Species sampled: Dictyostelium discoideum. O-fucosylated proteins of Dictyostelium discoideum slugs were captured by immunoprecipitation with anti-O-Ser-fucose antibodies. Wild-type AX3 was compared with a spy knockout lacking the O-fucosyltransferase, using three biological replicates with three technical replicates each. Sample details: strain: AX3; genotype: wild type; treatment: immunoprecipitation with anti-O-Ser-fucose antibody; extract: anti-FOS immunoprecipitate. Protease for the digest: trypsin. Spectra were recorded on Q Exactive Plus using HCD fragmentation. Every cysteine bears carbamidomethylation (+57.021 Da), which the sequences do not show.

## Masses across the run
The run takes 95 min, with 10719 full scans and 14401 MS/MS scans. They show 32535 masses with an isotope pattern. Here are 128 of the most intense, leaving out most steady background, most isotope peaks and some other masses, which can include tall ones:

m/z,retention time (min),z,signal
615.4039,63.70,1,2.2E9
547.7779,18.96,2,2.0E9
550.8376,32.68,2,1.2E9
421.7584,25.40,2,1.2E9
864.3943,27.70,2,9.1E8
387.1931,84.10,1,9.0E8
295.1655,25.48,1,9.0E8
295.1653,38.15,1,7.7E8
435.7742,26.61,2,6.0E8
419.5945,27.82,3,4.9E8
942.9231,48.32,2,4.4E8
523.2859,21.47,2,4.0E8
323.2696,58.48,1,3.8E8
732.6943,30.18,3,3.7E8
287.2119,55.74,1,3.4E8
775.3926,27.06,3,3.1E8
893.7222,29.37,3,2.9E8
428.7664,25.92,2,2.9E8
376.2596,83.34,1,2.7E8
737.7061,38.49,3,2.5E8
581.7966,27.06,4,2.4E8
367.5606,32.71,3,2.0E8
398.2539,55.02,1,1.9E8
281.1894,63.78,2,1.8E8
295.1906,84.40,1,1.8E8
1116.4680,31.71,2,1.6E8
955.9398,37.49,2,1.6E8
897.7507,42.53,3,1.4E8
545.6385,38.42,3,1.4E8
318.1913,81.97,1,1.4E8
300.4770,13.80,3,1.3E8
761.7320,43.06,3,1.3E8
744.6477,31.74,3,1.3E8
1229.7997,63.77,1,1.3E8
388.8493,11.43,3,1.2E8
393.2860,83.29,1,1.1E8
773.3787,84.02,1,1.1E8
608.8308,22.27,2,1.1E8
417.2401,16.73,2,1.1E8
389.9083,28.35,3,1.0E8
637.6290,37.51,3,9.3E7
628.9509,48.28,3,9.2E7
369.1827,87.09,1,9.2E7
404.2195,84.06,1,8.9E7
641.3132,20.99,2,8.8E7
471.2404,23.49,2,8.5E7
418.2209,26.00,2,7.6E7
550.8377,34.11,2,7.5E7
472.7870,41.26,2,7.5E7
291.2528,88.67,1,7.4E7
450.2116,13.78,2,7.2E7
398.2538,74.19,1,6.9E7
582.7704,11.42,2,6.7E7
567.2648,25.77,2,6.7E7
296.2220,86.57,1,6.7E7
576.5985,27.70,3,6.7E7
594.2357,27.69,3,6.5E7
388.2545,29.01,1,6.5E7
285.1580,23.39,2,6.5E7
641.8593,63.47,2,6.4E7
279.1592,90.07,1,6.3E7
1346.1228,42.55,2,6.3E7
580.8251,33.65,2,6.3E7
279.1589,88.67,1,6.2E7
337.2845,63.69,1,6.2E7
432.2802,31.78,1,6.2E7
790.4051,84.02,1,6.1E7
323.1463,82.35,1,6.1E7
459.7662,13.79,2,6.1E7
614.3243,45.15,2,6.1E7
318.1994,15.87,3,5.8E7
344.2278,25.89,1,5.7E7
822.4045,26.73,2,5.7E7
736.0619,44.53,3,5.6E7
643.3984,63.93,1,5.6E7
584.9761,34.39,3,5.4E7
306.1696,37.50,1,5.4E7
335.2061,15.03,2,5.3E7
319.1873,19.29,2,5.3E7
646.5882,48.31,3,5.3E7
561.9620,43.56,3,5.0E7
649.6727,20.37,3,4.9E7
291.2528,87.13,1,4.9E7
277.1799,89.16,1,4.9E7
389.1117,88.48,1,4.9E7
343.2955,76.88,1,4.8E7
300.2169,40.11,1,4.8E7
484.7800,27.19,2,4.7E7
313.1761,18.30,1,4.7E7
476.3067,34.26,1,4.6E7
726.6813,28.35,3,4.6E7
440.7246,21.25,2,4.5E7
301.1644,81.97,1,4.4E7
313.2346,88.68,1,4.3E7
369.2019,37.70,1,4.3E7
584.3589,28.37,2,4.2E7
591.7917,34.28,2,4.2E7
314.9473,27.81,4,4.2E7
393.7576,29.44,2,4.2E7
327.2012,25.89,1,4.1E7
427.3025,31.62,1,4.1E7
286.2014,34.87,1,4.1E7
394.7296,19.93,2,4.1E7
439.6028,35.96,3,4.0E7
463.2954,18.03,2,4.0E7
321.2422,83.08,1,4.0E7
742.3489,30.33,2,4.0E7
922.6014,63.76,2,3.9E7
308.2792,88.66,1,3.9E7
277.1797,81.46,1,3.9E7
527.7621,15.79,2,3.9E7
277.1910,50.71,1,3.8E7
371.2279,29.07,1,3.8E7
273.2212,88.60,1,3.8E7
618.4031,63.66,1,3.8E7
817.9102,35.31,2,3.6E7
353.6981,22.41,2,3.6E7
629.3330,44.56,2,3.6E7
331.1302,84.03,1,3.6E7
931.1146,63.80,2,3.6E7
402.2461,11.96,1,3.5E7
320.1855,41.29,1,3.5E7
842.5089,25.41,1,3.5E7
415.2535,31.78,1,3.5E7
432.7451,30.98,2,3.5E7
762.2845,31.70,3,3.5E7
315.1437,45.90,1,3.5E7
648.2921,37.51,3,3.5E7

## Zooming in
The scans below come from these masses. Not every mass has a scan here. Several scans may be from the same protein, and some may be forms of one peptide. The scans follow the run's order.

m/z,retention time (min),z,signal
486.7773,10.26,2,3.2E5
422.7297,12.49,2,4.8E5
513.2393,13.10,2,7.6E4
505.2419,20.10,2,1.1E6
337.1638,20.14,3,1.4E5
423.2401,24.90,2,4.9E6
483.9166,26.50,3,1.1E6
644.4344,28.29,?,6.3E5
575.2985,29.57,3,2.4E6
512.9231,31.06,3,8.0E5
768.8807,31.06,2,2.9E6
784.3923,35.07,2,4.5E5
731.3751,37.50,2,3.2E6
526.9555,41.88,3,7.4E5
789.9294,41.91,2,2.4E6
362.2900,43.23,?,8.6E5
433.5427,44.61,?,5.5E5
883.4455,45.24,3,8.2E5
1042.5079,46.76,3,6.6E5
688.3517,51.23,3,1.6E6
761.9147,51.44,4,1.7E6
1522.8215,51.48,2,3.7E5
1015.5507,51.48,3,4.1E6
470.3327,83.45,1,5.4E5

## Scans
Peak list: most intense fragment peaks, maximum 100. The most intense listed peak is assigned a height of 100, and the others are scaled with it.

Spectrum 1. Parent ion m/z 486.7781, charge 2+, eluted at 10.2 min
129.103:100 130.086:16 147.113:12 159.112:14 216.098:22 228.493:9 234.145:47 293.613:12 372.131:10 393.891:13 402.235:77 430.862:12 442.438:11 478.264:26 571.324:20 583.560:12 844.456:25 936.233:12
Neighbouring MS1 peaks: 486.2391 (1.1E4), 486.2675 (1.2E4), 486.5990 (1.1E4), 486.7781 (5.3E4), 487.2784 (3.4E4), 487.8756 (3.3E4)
Ranking:
#1 KNTNIPASK [strong]
Annotation:
* 147.113 = y1 +K
* 234.145 = y2 +S
* 402.235 = y4 +PA
* 844.456 = y8
* 571.324 = b5
* 129.103 = y1-H2O
* 130.086 = y1-NH3
* 478.264 = precursor-NH3++
* 216.098 = NT internal

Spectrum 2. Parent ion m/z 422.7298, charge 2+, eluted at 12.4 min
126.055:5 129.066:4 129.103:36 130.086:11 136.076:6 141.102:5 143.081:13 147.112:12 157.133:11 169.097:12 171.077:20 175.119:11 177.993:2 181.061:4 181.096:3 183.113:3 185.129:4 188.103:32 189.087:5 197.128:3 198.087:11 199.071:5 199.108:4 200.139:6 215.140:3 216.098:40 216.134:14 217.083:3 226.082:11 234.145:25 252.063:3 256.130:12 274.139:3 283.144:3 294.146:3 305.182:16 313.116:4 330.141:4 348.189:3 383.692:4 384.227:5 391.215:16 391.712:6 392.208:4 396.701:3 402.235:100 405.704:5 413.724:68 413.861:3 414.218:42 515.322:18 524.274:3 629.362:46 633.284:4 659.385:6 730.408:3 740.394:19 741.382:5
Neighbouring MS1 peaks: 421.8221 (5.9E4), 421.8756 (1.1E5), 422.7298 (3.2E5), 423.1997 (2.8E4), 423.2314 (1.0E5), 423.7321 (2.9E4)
Relative to scan 1, the neutral mass is about 128.10 Da lighter. Shared peaks include that scan's y1, y2 and y4.
Ranking:
#1 NTNIPASK [very strong]
Annotation:
* 147.112 = y1 +K
* 234.145 = y2 +S
* 305.182 = y3 +A
* 402.235 = y4 +P
* 515.322 = y5 +I
* 629.362 = y6 +N
* 730.408 = y7 +T
* 216.098 = b2 +NT
* 330.141 = b3 +N
* 129.103 = y1-H2O
* 130.086 = y1-NH3
* 216.134 = y2-H2O
* 384.227 = y4-H2O
* 198.087 = b2-H2O
* 199.071 = b2-NH3
* 313.116 = b3-NH3
* 188.103 = a2
* 413.724 = precursor-H2O++
* 414.218 = precursor-NH3++
* 141.102 = PA-CO internal
* 169.097 = PA internal
* 256.130 = PAS internal

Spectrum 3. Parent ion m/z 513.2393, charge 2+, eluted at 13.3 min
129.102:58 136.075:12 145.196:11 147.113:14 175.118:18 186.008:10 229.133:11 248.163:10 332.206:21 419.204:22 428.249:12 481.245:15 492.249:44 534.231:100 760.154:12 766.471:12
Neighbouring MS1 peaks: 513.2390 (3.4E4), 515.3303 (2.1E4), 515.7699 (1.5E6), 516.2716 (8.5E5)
Ranking:
#1 RFDDPM(+15.99)TK [very strong]
Annotation:
* 147.113 = y1 +K
* 248.163 = y2 +T
* 492.249 = y4 +PM(+15.99)
* 419.204 = b3 +RFD
* 534.231 = b4 +D
* 129.102 = y1-H2O
* 428.249 = y4-CH4SO
* 481.245 = precursor-CH4SO++

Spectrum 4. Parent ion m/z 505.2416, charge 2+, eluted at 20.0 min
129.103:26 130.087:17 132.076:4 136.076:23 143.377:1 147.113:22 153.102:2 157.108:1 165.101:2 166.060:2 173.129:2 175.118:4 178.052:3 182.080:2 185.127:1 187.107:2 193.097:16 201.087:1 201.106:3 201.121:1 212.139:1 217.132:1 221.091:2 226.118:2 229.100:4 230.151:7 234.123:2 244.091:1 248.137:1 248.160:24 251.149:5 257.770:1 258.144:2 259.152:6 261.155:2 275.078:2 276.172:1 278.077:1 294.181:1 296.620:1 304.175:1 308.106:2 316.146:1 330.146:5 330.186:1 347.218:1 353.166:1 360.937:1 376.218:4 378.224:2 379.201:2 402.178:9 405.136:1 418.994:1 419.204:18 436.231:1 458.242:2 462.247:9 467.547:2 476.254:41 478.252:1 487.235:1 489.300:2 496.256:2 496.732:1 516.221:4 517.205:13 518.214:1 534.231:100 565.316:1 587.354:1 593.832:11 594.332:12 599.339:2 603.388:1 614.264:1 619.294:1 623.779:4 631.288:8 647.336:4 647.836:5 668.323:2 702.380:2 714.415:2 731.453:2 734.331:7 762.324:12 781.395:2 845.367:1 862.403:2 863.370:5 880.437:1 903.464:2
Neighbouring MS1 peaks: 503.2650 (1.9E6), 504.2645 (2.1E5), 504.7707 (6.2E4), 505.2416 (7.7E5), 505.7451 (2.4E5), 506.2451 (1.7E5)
Relative to scan 3, this peptide measures about 16.00 Da lighter. Shared peaks include that scan's b3, b4, y1 and y2. Shifted by that mass: that scan's y4 to 476.254.
Ranking:
#1 RFDDPMTK [very strong]
Annotation:
* 147.113 = y1 +K
* 248.160 = y2 +T
* 379.201 = y3 +M
* 476.254 = y4 +P
* 304.175 = b2 +RF
* 419.204 = b3 +D
* 534.231 = b4 +D
* 631.288 = b5 +P
* 316.146 = b5++
* 762.324 = b6 +M
* 863.370 = b7 +T
* 129.103 = y1-H2O
* 130.087 = y1-NH3
* 230.151 = y2-H2O
* 458.242 = y4-H2O
* 402.178 = b3-NH3
* 516.221 = b4-H2O
* 517.205 = b4-NH3
* 845.367 = b7-H2O
* 734.331 = a6
* 496.732 = precursor-NH3++
* 201.106 = PM-CO internal
* 229.100 = PM internal
* 330.146 = PMT internal

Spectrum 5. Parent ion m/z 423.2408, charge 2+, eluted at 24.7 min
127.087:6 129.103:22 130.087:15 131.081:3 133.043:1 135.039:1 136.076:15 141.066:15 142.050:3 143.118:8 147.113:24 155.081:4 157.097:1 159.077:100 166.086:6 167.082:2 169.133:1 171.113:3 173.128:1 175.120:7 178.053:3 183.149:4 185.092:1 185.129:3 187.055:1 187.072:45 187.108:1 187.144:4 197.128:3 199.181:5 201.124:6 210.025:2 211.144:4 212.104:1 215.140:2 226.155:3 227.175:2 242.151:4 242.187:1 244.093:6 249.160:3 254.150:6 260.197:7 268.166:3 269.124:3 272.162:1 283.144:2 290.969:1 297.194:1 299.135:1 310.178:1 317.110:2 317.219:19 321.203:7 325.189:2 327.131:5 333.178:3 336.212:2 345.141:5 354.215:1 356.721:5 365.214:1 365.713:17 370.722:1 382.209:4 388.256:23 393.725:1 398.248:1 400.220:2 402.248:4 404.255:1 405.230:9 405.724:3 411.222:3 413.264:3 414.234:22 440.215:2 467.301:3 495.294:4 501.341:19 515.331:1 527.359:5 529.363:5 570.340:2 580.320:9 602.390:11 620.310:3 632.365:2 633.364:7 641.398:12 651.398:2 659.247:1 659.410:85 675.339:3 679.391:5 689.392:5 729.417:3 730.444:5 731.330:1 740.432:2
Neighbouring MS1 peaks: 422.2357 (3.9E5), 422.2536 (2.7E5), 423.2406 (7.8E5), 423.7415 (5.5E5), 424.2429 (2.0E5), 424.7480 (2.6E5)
Ranking:
#1 DAGTIAGLK [very strong]
Annotation:
* 147.113 = y1 +K
* 260.197 = y2 +L
* 317.219 = y3 +G
* 388.256 = y4 +A
* 501.341 = y5 +I
* 602.390 = y6 +T
* 659.410 = y7 +G
* 730.444 = y8 +A
* 187.072 = b2 +DA
* 244.093 = b3 +G
* 345.141 = b4 +T
* 129.103 = y1-H2O
* 130.087 = y1-NH3
* 242.187 = y2-H2O
* 641.398 = y7-H2O
* 321.203 = y7-H2O++
* 356.721 = y8-H2O++
* 327.131 = b4-H2O
* 440.215 = b5-H2O
* 159.077 = a2
* 414.234 = precursor-H2O++
* 143.118 = GL-CO internal
* 171.113 = GL internal
* 185.129 = IA internal
* 187.144 = TI-CO internal
* 197.128 = TI-H2O internal
* 215.140 = TI internal
* 242.151 = IAG internal
* 254.150 = GTI-H2O internal
* 272.162 = GTI internal

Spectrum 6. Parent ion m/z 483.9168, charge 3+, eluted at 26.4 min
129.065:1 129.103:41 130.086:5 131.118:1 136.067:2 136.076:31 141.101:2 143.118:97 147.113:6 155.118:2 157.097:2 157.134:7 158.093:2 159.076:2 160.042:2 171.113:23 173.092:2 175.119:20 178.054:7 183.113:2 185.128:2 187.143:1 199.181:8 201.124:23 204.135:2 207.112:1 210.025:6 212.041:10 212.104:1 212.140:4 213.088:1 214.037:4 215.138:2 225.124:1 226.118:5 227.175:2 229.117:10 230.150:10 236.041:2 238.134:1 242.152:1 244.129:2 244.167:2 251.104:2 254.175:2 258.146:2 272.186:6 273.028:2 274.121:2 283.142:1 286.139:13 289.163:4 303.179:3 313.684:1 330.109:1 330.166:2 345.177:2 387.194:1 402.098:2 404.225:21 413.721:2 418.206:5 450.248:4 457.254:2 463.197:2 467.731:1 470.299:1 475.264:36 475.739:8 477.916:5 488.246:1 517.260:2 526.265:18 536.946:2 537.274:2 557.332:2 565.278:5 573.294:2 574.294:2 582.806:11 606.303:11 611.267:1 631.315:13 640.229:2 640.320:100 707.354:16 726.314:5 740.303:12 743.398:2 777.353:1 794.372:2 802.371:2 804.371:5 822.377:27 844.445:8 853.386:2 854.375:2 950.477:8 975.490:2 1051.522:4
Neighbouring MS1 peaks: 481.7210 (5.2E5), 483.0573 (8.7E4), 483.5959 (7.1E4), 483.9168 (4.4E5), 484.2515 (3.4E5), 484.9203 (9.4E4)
Ranking:
#1 GIDLTKDTMATQR [very strong]
Annotation:
* 175.119 = y1 +R
* 303.179 = y2 +Q
* 404.225 = y3 +T
* 475.264 = y4 +A
* 238.134 = y4++
* 606.303 = y5 +M
* 707.354 = y6 +T
* 822.377 = y7 +D
* 950.477 = y8 +K
* 475.739 = y8++
* 1051.522 = y9 +T
* 526.265 = y9++
* 582.806 = y10++ +L
* 640.320 = y11++ +D
* 171.113 = b2 +GI
* 286.139 = b3 +D
* 743.398 = b7
* 844.445 = b8 +T
* 975.490 = b9 +M
* 488.246 = b9++
* 574.294 = b11++ +AT
* 158.093 = y1-NH3
* 387.194 = y3-NH3
* 457.254 = y4-H2O
* 345.177 = y6-H2O++
* 804.371 = y7-H2O
* 517.260 = y9-H2O++
* 631.315 = y11-H2O++
* 413.721 = b8-H2O++
* 565.278 = b11-H2O++
* 143.118 = a2
* 258.146 = a3
* 477.916 = precursor-H2O+++
* 173.092 = AT internal
* 187.143 = LT-CO internal
* 201.124 = ID-CO internal
* 212.140 = TK-H2O internal
* 215.138 = LT internal
* 229.117 = ID internal
* 230.150 = TK internal
* 244.129 = KD internal
* 330.166 = DLT internal

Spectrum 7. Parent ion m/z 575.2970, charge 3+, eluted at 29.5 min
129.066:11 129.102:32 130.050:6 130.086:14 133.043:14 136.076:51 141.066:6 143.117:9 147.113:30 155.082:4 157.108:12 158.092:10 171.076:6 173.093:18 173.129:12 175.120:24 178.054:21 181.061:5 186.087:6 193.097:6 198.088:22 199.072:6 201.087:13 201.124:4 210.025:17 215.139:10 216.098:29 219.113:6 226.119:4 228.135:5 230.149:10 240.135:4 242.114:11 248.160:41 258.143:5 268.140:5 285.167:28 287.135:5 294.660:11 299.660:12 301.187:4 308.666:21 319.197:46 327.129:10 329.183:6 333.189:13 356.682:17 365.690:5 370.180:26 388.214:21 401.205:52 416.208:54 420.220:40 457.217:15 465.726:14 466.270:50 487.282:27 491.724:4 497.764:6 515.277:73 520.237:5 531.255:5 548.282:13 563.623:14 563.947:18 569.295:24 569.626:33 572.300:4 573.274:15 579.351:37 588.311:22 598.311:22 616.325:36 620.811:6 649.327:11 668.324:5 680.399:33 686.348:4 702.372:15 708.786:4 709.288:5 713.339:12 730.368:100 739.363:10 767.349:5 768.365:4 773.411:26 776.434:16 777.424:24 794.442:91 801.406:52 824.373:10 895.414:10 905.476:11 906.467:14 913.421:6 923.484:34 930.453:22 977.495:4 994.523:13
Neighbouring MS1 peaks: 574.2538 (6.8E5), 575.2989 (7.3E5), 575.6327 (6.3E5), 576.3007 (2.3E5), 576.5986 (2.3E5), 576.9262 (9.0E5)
Ranking:
#1 RQMVTNAENTLFATK [very strong]
Annotation:
* 147.113 = y1 +K
* 248.160 = y2 +T
* 319.197 = y3 +A
* 466.270 = y4 +F
* 579.351 = y5 +L
* 680.399 = y6 +T
* 794.442 = y7 +N
* 923.484 = y8 +E
* 994.523 = y9 +A
* 497.764 = y9++
* 285.167 = b2 +RQ
* 416.208 = b3 +M
* 515.277 = b4 +V
* 258.143 = b4++
* 616.325 = b5 +T
* 308.666 = b5++
* 730.368 = b6 +N
* 365.690 = b6++
* 801.406 = b7 +A
* 401.205 = b7++
* 930.453 = b8 +E
* 465.726 = b8++
* 573.274 = b10++ +NT
* 129.102 = y1-H2O
* 130.086 = y1-NH3
* 230.149 = y2-H2O
* 301.187 = y3-H2O
* 776.434 = y7-H2O
* 905.476 = y8-H2O
* 906.467 = y8-NH3
* 977.495 = y9-NH3
* 268.140 = b2-NH3
* 598.311 = b5-H2O
* 299.660 = b5-H2O++
* 713.339 = b6-NH3
* 356.682 = b6-H2O++
* 913.421 = b8-NH3
* 457.217 = b8-NH3++
* 620.811 = b11-H2O++
* 388.214 = a3
* 487.282 = a4
* 702.372 = a6
* 773.411 = a7
* 569.295 = precursor-H2O+++
* 569.626 = precursor-NH3+++
* 155.082 = AT-H2O internal
* 158.092 = NA-CO internal
* 173.093 = AT internal
* 173.129 = VT-CO internal
* 186.087 = NA internal
* 198.088 = TN-H2O internal
* 201.087 = AE internal
* 201.124 = VT internal
* 215.139 = TL internal
* 216.098 = TN internal
* 219.113 = FA internal
* 287.135 = TNA internal
* 329.183 = NTL internal

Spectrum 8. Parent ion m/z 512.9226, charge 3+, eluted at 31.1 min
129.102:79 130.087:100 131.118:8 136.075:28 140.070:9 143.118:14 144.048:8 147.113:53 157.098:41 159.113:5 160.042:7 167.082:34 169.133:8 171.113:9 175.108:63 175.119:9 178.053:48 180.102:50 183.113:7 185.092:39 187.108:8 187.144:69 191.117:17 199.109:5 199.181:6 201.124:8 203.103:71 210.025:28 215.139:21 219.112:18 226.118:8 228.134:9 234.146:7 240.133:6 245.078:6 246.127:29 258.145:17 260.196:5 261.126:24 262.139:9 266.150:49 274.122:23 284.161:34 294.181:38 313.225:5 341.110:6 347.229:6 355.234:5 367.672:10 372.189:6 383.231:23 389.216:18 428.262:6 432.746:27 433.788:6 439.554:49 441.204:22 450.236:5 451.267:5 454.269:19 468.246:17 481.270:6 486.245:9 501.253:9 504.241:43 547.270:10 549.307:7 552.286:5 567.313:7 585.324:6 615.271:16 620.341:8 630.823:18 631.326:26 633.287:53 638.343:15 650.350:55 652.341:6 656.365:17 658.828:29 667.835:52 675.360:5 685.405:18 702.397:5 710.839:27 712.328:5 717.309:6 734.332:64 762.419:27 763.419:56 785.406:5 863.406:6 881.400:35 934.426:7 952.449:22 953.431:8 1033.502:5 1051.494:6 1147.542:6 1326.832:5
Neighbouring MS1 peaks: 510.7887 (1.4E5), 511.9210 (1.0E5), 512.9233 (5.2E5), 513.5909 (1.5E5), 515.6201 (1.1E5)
Ranking:
#1 TTPSVVAFTEDNQK [very strong]
Annotation:
* 147.113 = y1 +K
* 389.216 = y3 +NQ
* 504.241 = y4 +D
* 633.287 = y5 +E
* 734.332 = y6 +T
* 367.672 = y6++
* 881.400 = y7 +F
* 441.204 = y7++
* 952.449 = y8 +A
* 1051.494 = y9 +V
* 667.835 = y12++ +PSV
* 203.103 = b2 +TT
* 585.324 = b6
* 656.365 = b7 +A
* 129.102 = y1-H2O
* 130.087 = y1-NH3
* 258.145 = y2-NH3
* 372.189 = y3-NH3
* 615.271 = y5-H2O
* 717.309 = y6-NH3
* 934.426 = y8-H2O
* 658.828 = y12-H2O++
* 185.092 = b2-H2O
* 468.246 = b5-H2O
* 567.313 = b6-H2O
* 638.343 = b7-H2O
* 175.108 = a2
* 266.150 = PSV-H2O internal
* 284.161 = PSV internal
* 383.231 = PSVV internal
* 454.269 = PSVVA internal

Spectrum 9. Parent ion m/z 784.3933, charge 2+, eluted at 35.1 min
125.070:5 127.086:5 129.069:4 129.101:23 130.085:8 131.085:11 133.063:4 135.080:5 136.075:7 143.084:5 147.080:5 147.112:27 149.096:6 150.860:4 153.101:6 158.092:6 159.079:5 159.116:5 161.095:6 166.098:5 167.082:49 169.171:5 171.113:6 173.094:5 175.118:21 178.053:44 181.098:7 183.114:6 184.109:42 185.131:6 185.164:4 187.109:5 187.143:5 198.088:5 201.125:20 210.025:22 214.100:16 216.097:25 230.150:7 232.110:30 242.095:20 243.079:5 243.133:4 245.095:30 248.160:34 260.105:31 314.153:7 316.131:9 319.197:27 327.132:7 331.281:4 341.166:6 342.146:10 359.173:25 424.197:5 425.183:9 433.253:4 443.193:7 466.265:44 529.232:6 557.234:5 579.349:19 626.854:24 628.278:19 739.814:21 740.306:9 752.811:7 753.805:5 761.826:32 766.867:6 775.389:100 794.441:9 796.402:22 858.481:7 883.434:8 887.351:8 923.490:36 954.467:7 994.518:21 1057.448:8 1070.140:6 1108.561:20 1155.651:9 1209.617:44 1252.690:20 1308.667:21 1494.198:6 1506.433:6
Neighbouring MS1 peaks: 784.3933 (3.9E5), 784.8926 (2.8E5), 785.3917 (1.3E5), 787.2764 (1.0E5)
Relative to scan 7, the neutral mass is about 156.10 Da lighter. The peaks in common include that scan's y1, y2, y3, y4, y5, y7, y8 and y9. Shifted by that mass: that scan's b3 to 260.105 (b2 here), b4 to 359.173 (b3 here).
Ranking:
#1 QMVTNAENTLFATK [very strong]
Annotation:
* 147.112 = y1 +K
* 248.160 = y2 +T
* 319.197 = y3 +A
* 466.265 = y4 +F
* 579.349 = y5 +L
* 794.441 = y7 +NT
* 923.490 = y8 +E
* 994.518 = y9 +A
* 1108.561 = y10 +N
* 1209.617 = y11 +T
* 1308.667 = y12 +V
* 260.105 = b2 +QM
* 359.173 = b3 +V
* 129.101 = y1-H2O
* 130.085 = y1-NH3
* 230.150 = y2-H2O
* 242.095 = b2-H2O
* 243.079 = b2-NH3
* 341.166 = b3-H2O
* 342.146 = b3-NH3
* 443.193 = b4-NH3
* 557.234 = b5-NH3
* 628.278 = b6-NH3
* 232.110 = a2
* 775.389 = precursor-H2O++
* 183.114 = VT-H2O internal
* 198.088 = TN-H2O internal
* 201.125 = VT internal
* 216.097 = TN internal

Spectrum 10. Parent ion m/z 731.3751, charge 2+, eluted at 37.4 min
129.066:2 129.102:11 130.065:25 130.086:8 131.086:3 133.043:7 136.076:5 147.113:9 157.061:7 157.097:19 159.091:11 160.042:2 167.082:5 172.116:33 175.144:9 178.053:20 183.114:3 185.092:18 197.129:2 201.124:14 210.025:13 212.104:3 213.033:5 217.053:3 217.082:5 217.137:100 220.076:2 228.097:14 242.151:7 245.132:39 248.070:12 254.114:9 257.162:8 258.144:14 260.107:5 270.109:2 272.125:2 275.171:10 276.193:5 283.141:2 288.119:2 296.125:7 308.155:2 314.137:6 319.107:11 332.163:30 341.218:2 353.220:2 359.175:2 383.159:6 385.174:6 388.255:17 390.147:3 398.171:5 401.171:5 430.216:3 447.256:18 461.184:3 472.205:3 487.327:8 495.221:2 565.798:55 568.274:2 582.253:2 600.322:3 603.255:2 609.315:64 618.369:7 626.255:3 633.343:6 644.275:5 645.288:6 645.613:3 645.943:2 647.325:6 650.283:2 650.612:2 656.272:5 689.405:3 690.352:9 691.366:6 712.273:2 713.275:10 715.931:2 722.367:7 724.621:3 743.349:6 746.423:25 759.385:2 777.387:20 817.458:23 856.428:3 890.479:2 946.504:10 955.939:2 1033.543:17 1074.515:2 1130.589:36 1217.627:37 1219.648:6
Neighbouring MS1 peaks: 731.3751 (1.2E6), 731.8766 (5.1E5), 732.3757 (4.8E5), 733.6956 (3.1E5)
Ranking:
#1 MISPSEAGAMVLQK [very strong]
Annotation:
* 147.113 = y1 +K
* 275.171 = y2 +Q
* 388.255 = y3 +L
* 487.327 = y4 +V
* 618.369 = y5 +M
* 689.405 = y6 +A
* 746.423 = y7 +G
* 817.458 = y8 +A
* 946.504 = y9 +E
* 1033.543 = y10 +S
* 1130.589 = y11 +P
* 565.798 = y11++
* 1217.627 = y12 +S
* 609.315 = y12++
* 245.132 = b2 +MI
* 332.163 = b3 +S
* 645.288 = b6 +PSE
* 1074.515 = b11
* 129.102 = y1-H2O
* 130.086 = y1-NH3
* 257.162 = y2-H2O
* 258.144 = y2-NH3
* 217.137 = a2
* 722.367 = precursor-H2O++
* 129.066 = AG internal
* 157.097 = SP-CO internal
* 167.082 = SP-H2O internal
* 183.114 = IS-H2O internal
* 185.092 = SP internal
* 201.124 = IS internal
* 217.082 = SE internal
* 242.151 = LQ internal
* 254.114 = SPS-H2O internal
* 260.107 = GAM internal
* 270.109 = SEA-H2O internal
* 272.125 = SPS internal
* 288.119 = SEA internal
* 296.125 = PSE-H2O internal
* 314.137 = PSE internal
* 341.218 = VLQ internal
* 359.175 = GAMV internal
* 385.174 = PSEA internal

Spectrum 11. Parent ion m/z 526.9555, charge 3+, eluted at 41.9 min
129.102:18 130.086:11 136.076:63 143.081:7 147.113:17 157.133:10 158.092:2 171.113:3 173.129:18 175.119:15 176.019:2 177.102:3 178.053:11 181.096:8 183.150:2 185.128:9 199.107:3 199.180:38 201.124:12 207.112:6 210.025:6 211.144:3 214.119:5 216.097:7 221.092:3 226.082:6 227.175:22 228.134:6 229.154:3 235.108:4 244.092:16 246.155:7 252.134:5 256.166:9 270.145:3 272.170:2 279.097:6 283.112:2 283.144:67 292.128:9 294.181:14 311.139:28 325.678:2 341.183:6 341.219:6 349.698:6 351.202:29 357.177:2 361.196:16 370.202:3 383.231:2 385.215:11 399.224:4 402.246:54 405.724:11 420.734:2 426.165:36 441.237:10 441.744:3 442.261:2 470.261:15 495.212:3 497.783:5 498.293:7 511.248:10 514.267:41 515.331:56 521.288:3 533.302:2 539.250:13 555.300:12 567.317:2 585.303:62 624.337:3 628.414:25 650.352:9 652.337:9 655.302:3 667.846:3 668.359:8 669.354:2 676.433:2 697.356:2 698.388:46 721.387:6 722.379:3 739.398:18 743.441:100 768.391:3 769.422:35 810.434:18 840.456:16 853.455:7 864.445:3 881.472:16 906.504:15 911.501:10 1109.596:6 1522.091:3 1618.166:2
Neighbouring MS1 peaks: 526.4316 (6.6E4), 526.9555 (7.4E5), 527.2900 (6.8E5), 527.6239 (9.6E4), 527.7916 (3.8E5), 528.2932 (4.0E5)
Ranking:
#1 IINEPTAAALAYGFK [very strong]
Annotation:
* 147.113 = y1 +K
* 294.181 = y2 +F
* 351.202 = y3 +G
* 514.267 = y4 +Y
* 585.303 = y5 +A
* 698.388 = y6 +L
* 349.698 = y6++
* 769.422 = y7 +A
* 385.215 = y7++
* 840.456 = y8 +A
* 420.734 = y8++
* 911.501 = y9 +A
* 1109.596 = y11 +PT
* 555.300 = y11++
* 227.175 = b2 +II
* 341.219 = b3 +N
* 470.261 = b4 +E
* 567.317 = b5 +P
* 668.359 = b6 +T
* 739.398 = b7 +A
* 810.434 = b8 +A
* 881.472 = b9 +A
* 129.102 = y1-H2O
* 130.086 = y1-NH3
* 341.183 = y6-NH3++
* 667.846 = y13-H2O++
* 650.352 = b6-H2O
* 721.387 = b7-H2O
* 722.379 = b7-NH3
* 864.445 = b9-NH3
* 199.180 = a2
* 143.081 = AA internal
* 157.133 = AL-CO internal
* 171.113 = PT-CO internal
* 181.096 = PT-H2O internal
* 185.128 = AL internal
* 199.107 = PT internal
* 207.112 = AY-CO internal
* 214.119 = AAA internal
* 216.097 = NE-CO internal
* 221.092 = YG internal
* 226.082 = NE-H2O internal
* 228.134 = IN internal
* 235.108 = AY internal
* 244.092 = NE internal
* 252.134 = PTA-H2O internal
* 256.166 = AAL internal
* 270.145 = PTA internal
* 292.128 = AYG internal
* 357.177 = INE internal
* 136.076 = immonium Y
Further peaks fit a co-eluting peptide: FYDILGVAR (2+), giving y1 175.119, y2 246.155, b2 311.139, y4 402.246, b3 426.165, y5 515.331, b4 539.250, y6 628.414, b5 652.337, y7 743.441, y8 906.504

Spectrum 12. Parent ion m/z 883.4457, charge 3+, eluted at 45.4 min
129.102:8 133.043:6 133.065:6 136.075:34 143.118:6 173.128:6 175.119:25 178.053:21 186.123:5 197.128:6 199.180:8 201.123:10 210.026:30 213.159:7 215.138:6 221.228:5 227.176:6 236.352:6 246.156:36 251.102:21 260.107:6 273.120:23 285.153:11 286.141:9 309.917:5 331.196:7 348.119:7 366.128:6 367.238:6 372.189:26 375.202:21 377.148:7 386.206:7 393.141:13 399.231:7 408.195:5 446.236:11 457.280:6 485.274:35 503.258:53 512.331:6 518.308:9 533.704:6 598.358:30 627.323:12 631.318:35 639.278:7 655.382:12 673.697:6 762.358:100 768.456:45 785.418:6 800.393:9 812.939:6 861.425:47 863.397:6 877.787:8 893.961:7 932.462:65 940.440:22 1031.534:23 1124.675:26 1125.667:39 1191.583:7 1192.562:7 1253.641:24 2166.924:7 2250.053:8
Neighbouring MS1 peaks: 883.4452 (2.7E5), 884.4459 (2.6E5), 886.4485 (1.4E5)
Ranking:
#1 ISGQVIGIDLGTTNSCVAVMQGAEAR via the M+1 peak [very strong]
Annotation:
* 175.119 = y1 +R
* 246.156 = y2 +A
* 375.202 = y3 +E
* 446.236 = y4 +A
* 503.258 = y5 +G
* 631.318 = y6 +Q
* 762.358 = y7 +M
* 861.425 = y8 +V
* 932.462 = y9 +A
* 1031.534 = y10 +V
* 1191.583 = y11 +C
* 940.440 = y18++
* 201.123 = b2 +IS
* 386.206 = b4 +GQ
* 485.274 = b5 +V
* 598.358 = b6 +I
* 655.382 = b7 +G
* 768.456 = b8 +I
* 173.128 = a2
* 457.280 = a5
* 213.159 = VI internal
* 260.107 = CV internal
* 273.120 = SGQ internal
* 286.141 = GID internal
* 372.189 = SGQV internal
* 133.043 = immonium C(cam)

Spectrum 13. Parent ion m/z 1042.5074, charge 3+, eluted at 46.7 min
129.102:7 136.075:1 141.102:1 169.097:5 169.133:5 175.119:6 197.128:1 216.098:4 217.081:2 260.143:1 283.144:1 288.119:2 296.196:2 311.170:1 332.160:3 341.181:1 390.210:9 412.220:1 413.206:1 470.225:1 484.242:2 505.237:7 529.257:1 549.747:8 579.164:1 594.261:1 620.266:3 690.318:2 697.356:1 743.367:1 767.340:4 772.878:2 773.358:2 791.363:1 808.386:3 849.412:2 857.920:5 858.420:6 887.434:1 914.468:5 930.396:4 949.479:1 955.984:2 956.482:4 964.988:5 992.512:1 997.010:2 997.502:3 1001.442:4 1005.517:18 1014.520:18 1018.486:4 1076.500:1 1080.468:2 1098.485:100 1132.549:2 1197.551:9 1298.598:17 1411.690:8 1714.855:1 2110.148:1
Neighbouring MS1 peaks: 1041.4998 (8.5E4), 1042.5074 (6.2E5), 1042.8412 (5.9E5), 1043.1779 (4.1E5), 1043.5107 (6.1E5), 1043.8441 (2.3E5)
Ranking:
#1 MKETAETNLGGPVTDAVITVPAYFDDSQR [very strong]
Annotation:
* 175.119 = y1 +R
* 390.210 = y3 +SQ
* 505.237 = y4 +D
* 620.266 = y5 +D
* 767.340 = y6 +F
* 930.396 = y7 +Y
* 1001.442 = y8 +A
* 1098.485 = y9 +P
* 549.747 = y9++
* 1197.551 = y10 +V
* 1298.598 = y11 +T
* 1411.690 = y12 +I
* 997.502 = y18++
* 260.143 = b2 +MK
* 690.318 = b6
* 791.363 = b7 +T
* 1018.486 = b9 +NL
* 808.386 = b16++
* 857.920 = b17++ +V
* 914.468 = b18++ +I
* 964.988 = b19++ +T
* 1014.520 = b20++ +V
* 1080.468 = y9-H2O
* 773.358 = b7-H2O
* 529.257 = b10-H2O++
* 849.412 = b17-NH3++
* 955.984 = b19-H2O++
* 956.482 = b19-NH3++
* 1005.517 = b20-H2O++
* 141.102 = PA-CO internal
* 169.097 = PA internal
* 169.133 = PV-CO internal
* 197.128 = PV internal
* 216.098 = TN internal
* 217.081 = TD internal
* 288.119 = TDA internal
* 311.170 = GGPV internal
* 332.160 = PAY internal
* 413.206 = PVTD internal
* 484.242 = PVTDA internal
* 594.261 = PAYFD internal
* 136.075 = immonium Y
* 858.420 = b17++ isotope

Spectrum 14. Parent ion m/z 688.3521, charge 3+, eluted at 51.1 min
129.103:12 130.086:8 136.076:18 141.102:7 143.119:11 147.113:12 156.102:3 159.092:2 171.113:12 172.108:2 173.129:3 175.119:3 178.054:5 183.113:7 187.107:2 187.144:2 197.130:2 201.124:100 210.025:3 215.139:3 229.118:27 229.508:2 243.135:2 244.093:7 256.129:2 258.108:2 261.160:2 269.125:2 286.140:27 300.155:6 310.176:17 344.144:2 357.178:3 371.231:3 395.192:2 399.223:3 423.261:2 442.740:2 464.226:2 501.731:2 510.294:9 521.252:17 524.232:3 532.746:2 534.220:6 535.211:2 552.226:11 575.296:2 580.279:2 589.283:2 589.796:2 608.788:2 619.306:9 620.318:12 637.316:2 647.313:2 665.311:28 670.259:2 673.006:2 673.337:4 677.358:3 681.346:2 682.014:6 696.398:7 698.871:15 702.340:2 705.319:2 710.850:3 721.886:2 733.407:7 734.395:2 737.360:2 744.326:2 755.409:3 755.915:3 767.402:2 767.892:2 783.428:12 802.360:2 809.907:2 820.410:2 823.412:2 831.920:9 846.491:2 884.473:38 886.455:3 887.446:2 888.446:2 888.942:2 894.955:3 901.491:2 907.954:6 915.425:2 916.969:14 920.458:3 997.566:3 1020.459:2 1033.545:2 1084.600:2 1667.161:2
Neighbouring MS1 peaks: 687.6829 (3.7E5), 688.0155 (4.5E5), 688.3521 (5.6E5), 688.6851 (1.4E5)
Ranking:
#1 DAGLSTSEINEVILVGGMTR via the M+1 peak [moderate]
#2 DAGLSTSEIN(+0.98)EVILVGGMTR [very weak]
Annotation (best match):
* 175.119 = y1 +R
* 464.226 = y4 +GMT
* 521.252 = y5 +G
* 620.318 = y6 +V
* 733.407 = y7 +L
* 846.491 = y8 +I
* 244.093 = b3 +DAG
* 357.178 = b4 +L
* 682.014 = precursor-H2O+++

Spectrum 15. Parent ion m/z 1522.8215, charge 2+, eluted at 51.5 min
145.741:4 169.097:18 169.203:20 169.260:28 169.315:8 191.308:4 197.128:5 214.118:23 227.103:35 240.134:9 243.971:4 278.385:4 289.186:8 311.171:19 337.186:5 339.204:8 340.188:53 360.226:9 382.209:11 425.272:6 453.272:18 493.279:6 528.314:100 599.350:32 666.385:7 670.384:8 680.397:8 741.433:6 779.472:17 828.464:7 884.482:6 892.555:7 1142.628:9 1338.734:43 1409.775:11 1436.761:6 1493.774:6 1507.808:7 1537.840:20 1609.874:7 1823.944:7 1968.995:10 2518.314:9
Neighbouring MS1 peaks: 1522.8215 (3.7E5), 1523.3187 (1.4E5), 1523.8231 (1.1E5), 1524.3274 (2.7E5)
Ranking:
#1 VNIPELLLNAGSSGAAGAAPVAAATSAAAPAAAAK [very strong]
Annotation:
* 289.186 = y3 +AAK
* 360.226 = y4 +A
* 528.314 = y6 +PA
* 599.350 = y7 +A
* 670.384 = y8 +A
* 741.433 = y9 +A
* 828.464 = y10 +S
* 1142.628 = y14
* 1338.734 = y16 +PV
* 1409.775 = y17 +A
* 1537.840 = y19 +GA
* 1823.944 = y23
* 214.118 = b2 +VN
* 666.385 = b6
* 779.472 = b7 +L
* 892.555 = b8 +L
* 1436.761 = b15
* 1507.808 = b16 +A
* 169.097 = AP internal
* 197.128 = PV internal
* 227.103 = PE internal
* 240.134 = AAP internal
* 311.171 = AAAP internal
* 339.204 = AAPV internal
* 340.188 = IPE internal
* 382.209 = PAAAA internal
* 453.272 = IPEL internal
* 680.397 = PELLLN internal

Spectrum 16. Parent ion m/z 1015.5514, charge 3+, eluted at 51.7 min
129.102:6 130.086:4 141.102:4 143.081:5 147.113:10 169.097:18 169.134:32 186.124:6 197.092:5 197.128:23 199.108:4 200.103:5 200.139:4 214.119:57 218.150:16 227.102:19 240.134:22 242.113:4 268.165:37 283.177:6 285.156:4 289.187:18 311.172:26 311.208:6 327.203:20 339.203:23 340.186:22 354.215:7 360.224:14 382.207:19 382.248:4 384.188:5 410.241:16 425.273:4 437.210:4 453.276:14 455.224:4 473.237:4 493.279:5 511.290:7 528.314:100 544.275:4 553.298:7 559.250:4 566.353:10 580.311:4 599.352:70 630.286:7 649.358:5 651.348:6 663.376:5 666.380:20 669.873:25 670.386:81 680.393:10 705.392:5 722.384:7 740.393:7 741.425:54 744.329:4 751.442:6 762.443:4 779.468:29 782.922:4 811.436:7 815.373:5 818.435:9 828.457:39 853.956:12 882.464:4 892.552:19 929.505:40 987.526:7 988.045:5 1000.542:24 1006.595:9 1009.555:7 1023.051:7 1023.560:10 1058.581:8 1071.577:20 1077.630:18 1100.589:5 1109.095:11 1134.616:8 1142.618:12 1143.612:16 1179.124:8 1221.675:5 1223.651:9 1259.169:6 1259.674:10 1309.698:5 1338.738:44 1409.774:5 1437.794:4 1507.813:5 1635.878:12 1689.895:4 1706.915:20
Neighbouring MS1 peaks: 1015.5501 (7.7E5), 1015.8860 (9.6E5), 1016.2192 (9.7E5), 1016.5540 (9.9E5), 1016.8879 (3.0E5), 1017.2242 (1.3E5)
The same neutral mass as scan 15, at another charge and at about the same time. Shared peaks include that scan's y6, y7, y8, y9, y10, y14, y16 and y17.
Ranking:
#1 VNIPELLLNAGSSGAAGAAPVAAATSAAAPAAAAK [very strong]
Annotation:
* 147.113 = y1 +K
* 218.150 = y2 +A
* 289.187 = y3 +A
* 360.224 = y4 +A
* 528.314 = y6 +PA
* 599.352 = y7 +A
* 670.386 = y8 +A
* 741.425 = y9 +A
* 828.457 = y10 +S
* 929.505 = y11 +T
* 1000.542 = y12 +A
* 1071.577 = y13 +A
* 1142.618 = y14 +A
* 1338.738 = y16 +PV
* 669.873 = y16++
* 1409.774 = y17 +A
* 705.392 = y17++
* 214.119 = b2 +VN
* 327.203 = b3 +I
* 553.298 = b5 +PE
* 666.380 = b6 +L
* 779.468 = b7 +L
* 892.552 = b8 +L
* 1006.595 = b9 +N
* 1077.630 = b10 +A
* 1221.675 = b12 +GS
* 1507.813 = b16
* 1635.878 = b18 +GA
* 1706.915 = b19 +A
* 129.102 = y1-H2O
* 130.086 = y1-NH3
* 200.139 = y2-H2O
* 511.290 = y6-NH3
* 811.436 = y10-NH3
* 197.092 = b2-NH3
* 649.358 = b6-NH3
* 762.443 = b7-NH3
* 1689.895 = b19-NH3
* 186.124 = a2
* 1009.555 = precursor-H2O+++
* 141.102 = AP-CO internal
* 143.081 = AA internal
* 169.097 = AP internal
* 169.134 = PV-CO internal
* 197.128 = PV internal
* 199.108 = PE-CO internal
* 200.103 = GAA internal
* 227.102 = PE internal
* 240.134 = AAP internal
* 268.165 = APV internal
* 285.156 = AAAA internal
* 311.172 = AAAP internal
* 339.203 = AAPV internal
* 340.186 = IPE internal
* 382.207 = PAAAA internal
* 410.241 = PVAAA internal
* 566.353 = PELLL internal
* 1143.612 = y14 isotope

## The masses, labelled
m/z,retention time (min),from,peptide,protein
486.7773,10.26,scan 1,KNTNIPASK,mhsp70
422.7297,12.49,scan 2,NTNIPASK,mhsp70
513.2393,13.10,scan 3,RFDDPM(+15.99)TK,mhsp70
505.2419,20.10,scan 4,RFDDPMTK,mhsp70
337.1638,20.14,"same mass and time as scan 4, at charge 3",RFDDPMTK,mhsp70
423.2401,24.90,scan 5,DAGTIAGLK,mhsp70
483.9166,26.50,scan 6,GIDLTKDTMATQR,mhsp70
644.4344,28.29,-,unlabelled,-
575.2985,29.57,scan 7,RQMVTNAENTLFATK,mhsp70
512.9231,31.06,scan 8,TTPSVVAFTEDNQK,mhsp70
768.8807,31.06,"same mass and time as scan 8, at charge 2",TTPSVVAFTEDNQK,mhsp70
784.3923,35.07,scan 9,QMVTNAENTLFATK,mhsp70
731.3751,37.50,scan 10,MISPSEAGAMVLQK,mhsp70
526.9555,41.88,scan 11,IINEPTAAALAYGFK,mhsp70
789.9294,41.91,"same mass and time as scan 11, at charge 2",IINEPTAAALAYGFK,mhsp70
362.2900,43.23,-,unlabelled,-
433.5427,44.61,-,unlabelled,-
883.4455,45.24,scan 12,ISGQVIGIDLGTTNSCVAVMQGAEAR via the M+1 peak,mhsp70
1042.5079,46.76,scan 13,MKETAETNLGGPVTDAVITVPAYFDDSQR,mhsp70
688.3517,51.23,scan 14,DAGLSTSEINEVILVGGMTR via the M+1 peak (uncertain),mhsp70
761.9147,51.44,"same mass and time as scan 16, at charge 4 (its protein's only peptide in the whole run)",VNIPELLLNAGSSGAAGAAPVAAATSAAAPAAAAK,rplp1 (rests on one peptide)
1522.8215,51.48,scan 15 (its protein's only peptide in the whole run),VNIPELLLNAGSSGAAGAAPVAAATSAAAPAAAAK,rplp1 (rests on one peptide)
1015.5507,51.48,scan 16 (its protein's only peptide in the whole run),VNIPELLLNAGSSGAAGAAPVAAATSAAAPAAAAK,rplp1 (rests on one peptide)
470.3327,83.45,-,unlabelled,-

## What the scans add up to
- Scans 1, 2, 3, 4, 5, 6, 7, 8, 9, 10, 11, 12, 13 and 14: 13 peptides of Heat shock 70 kDa protein, mitochondrial (mhsp70, Q8I0H7). These scans cover residues 28-53, 63-76, 84-98, 104-111, 137-179, 184-192, 196-210, 272-284, 349-368 and 437-445 of its 658 residues.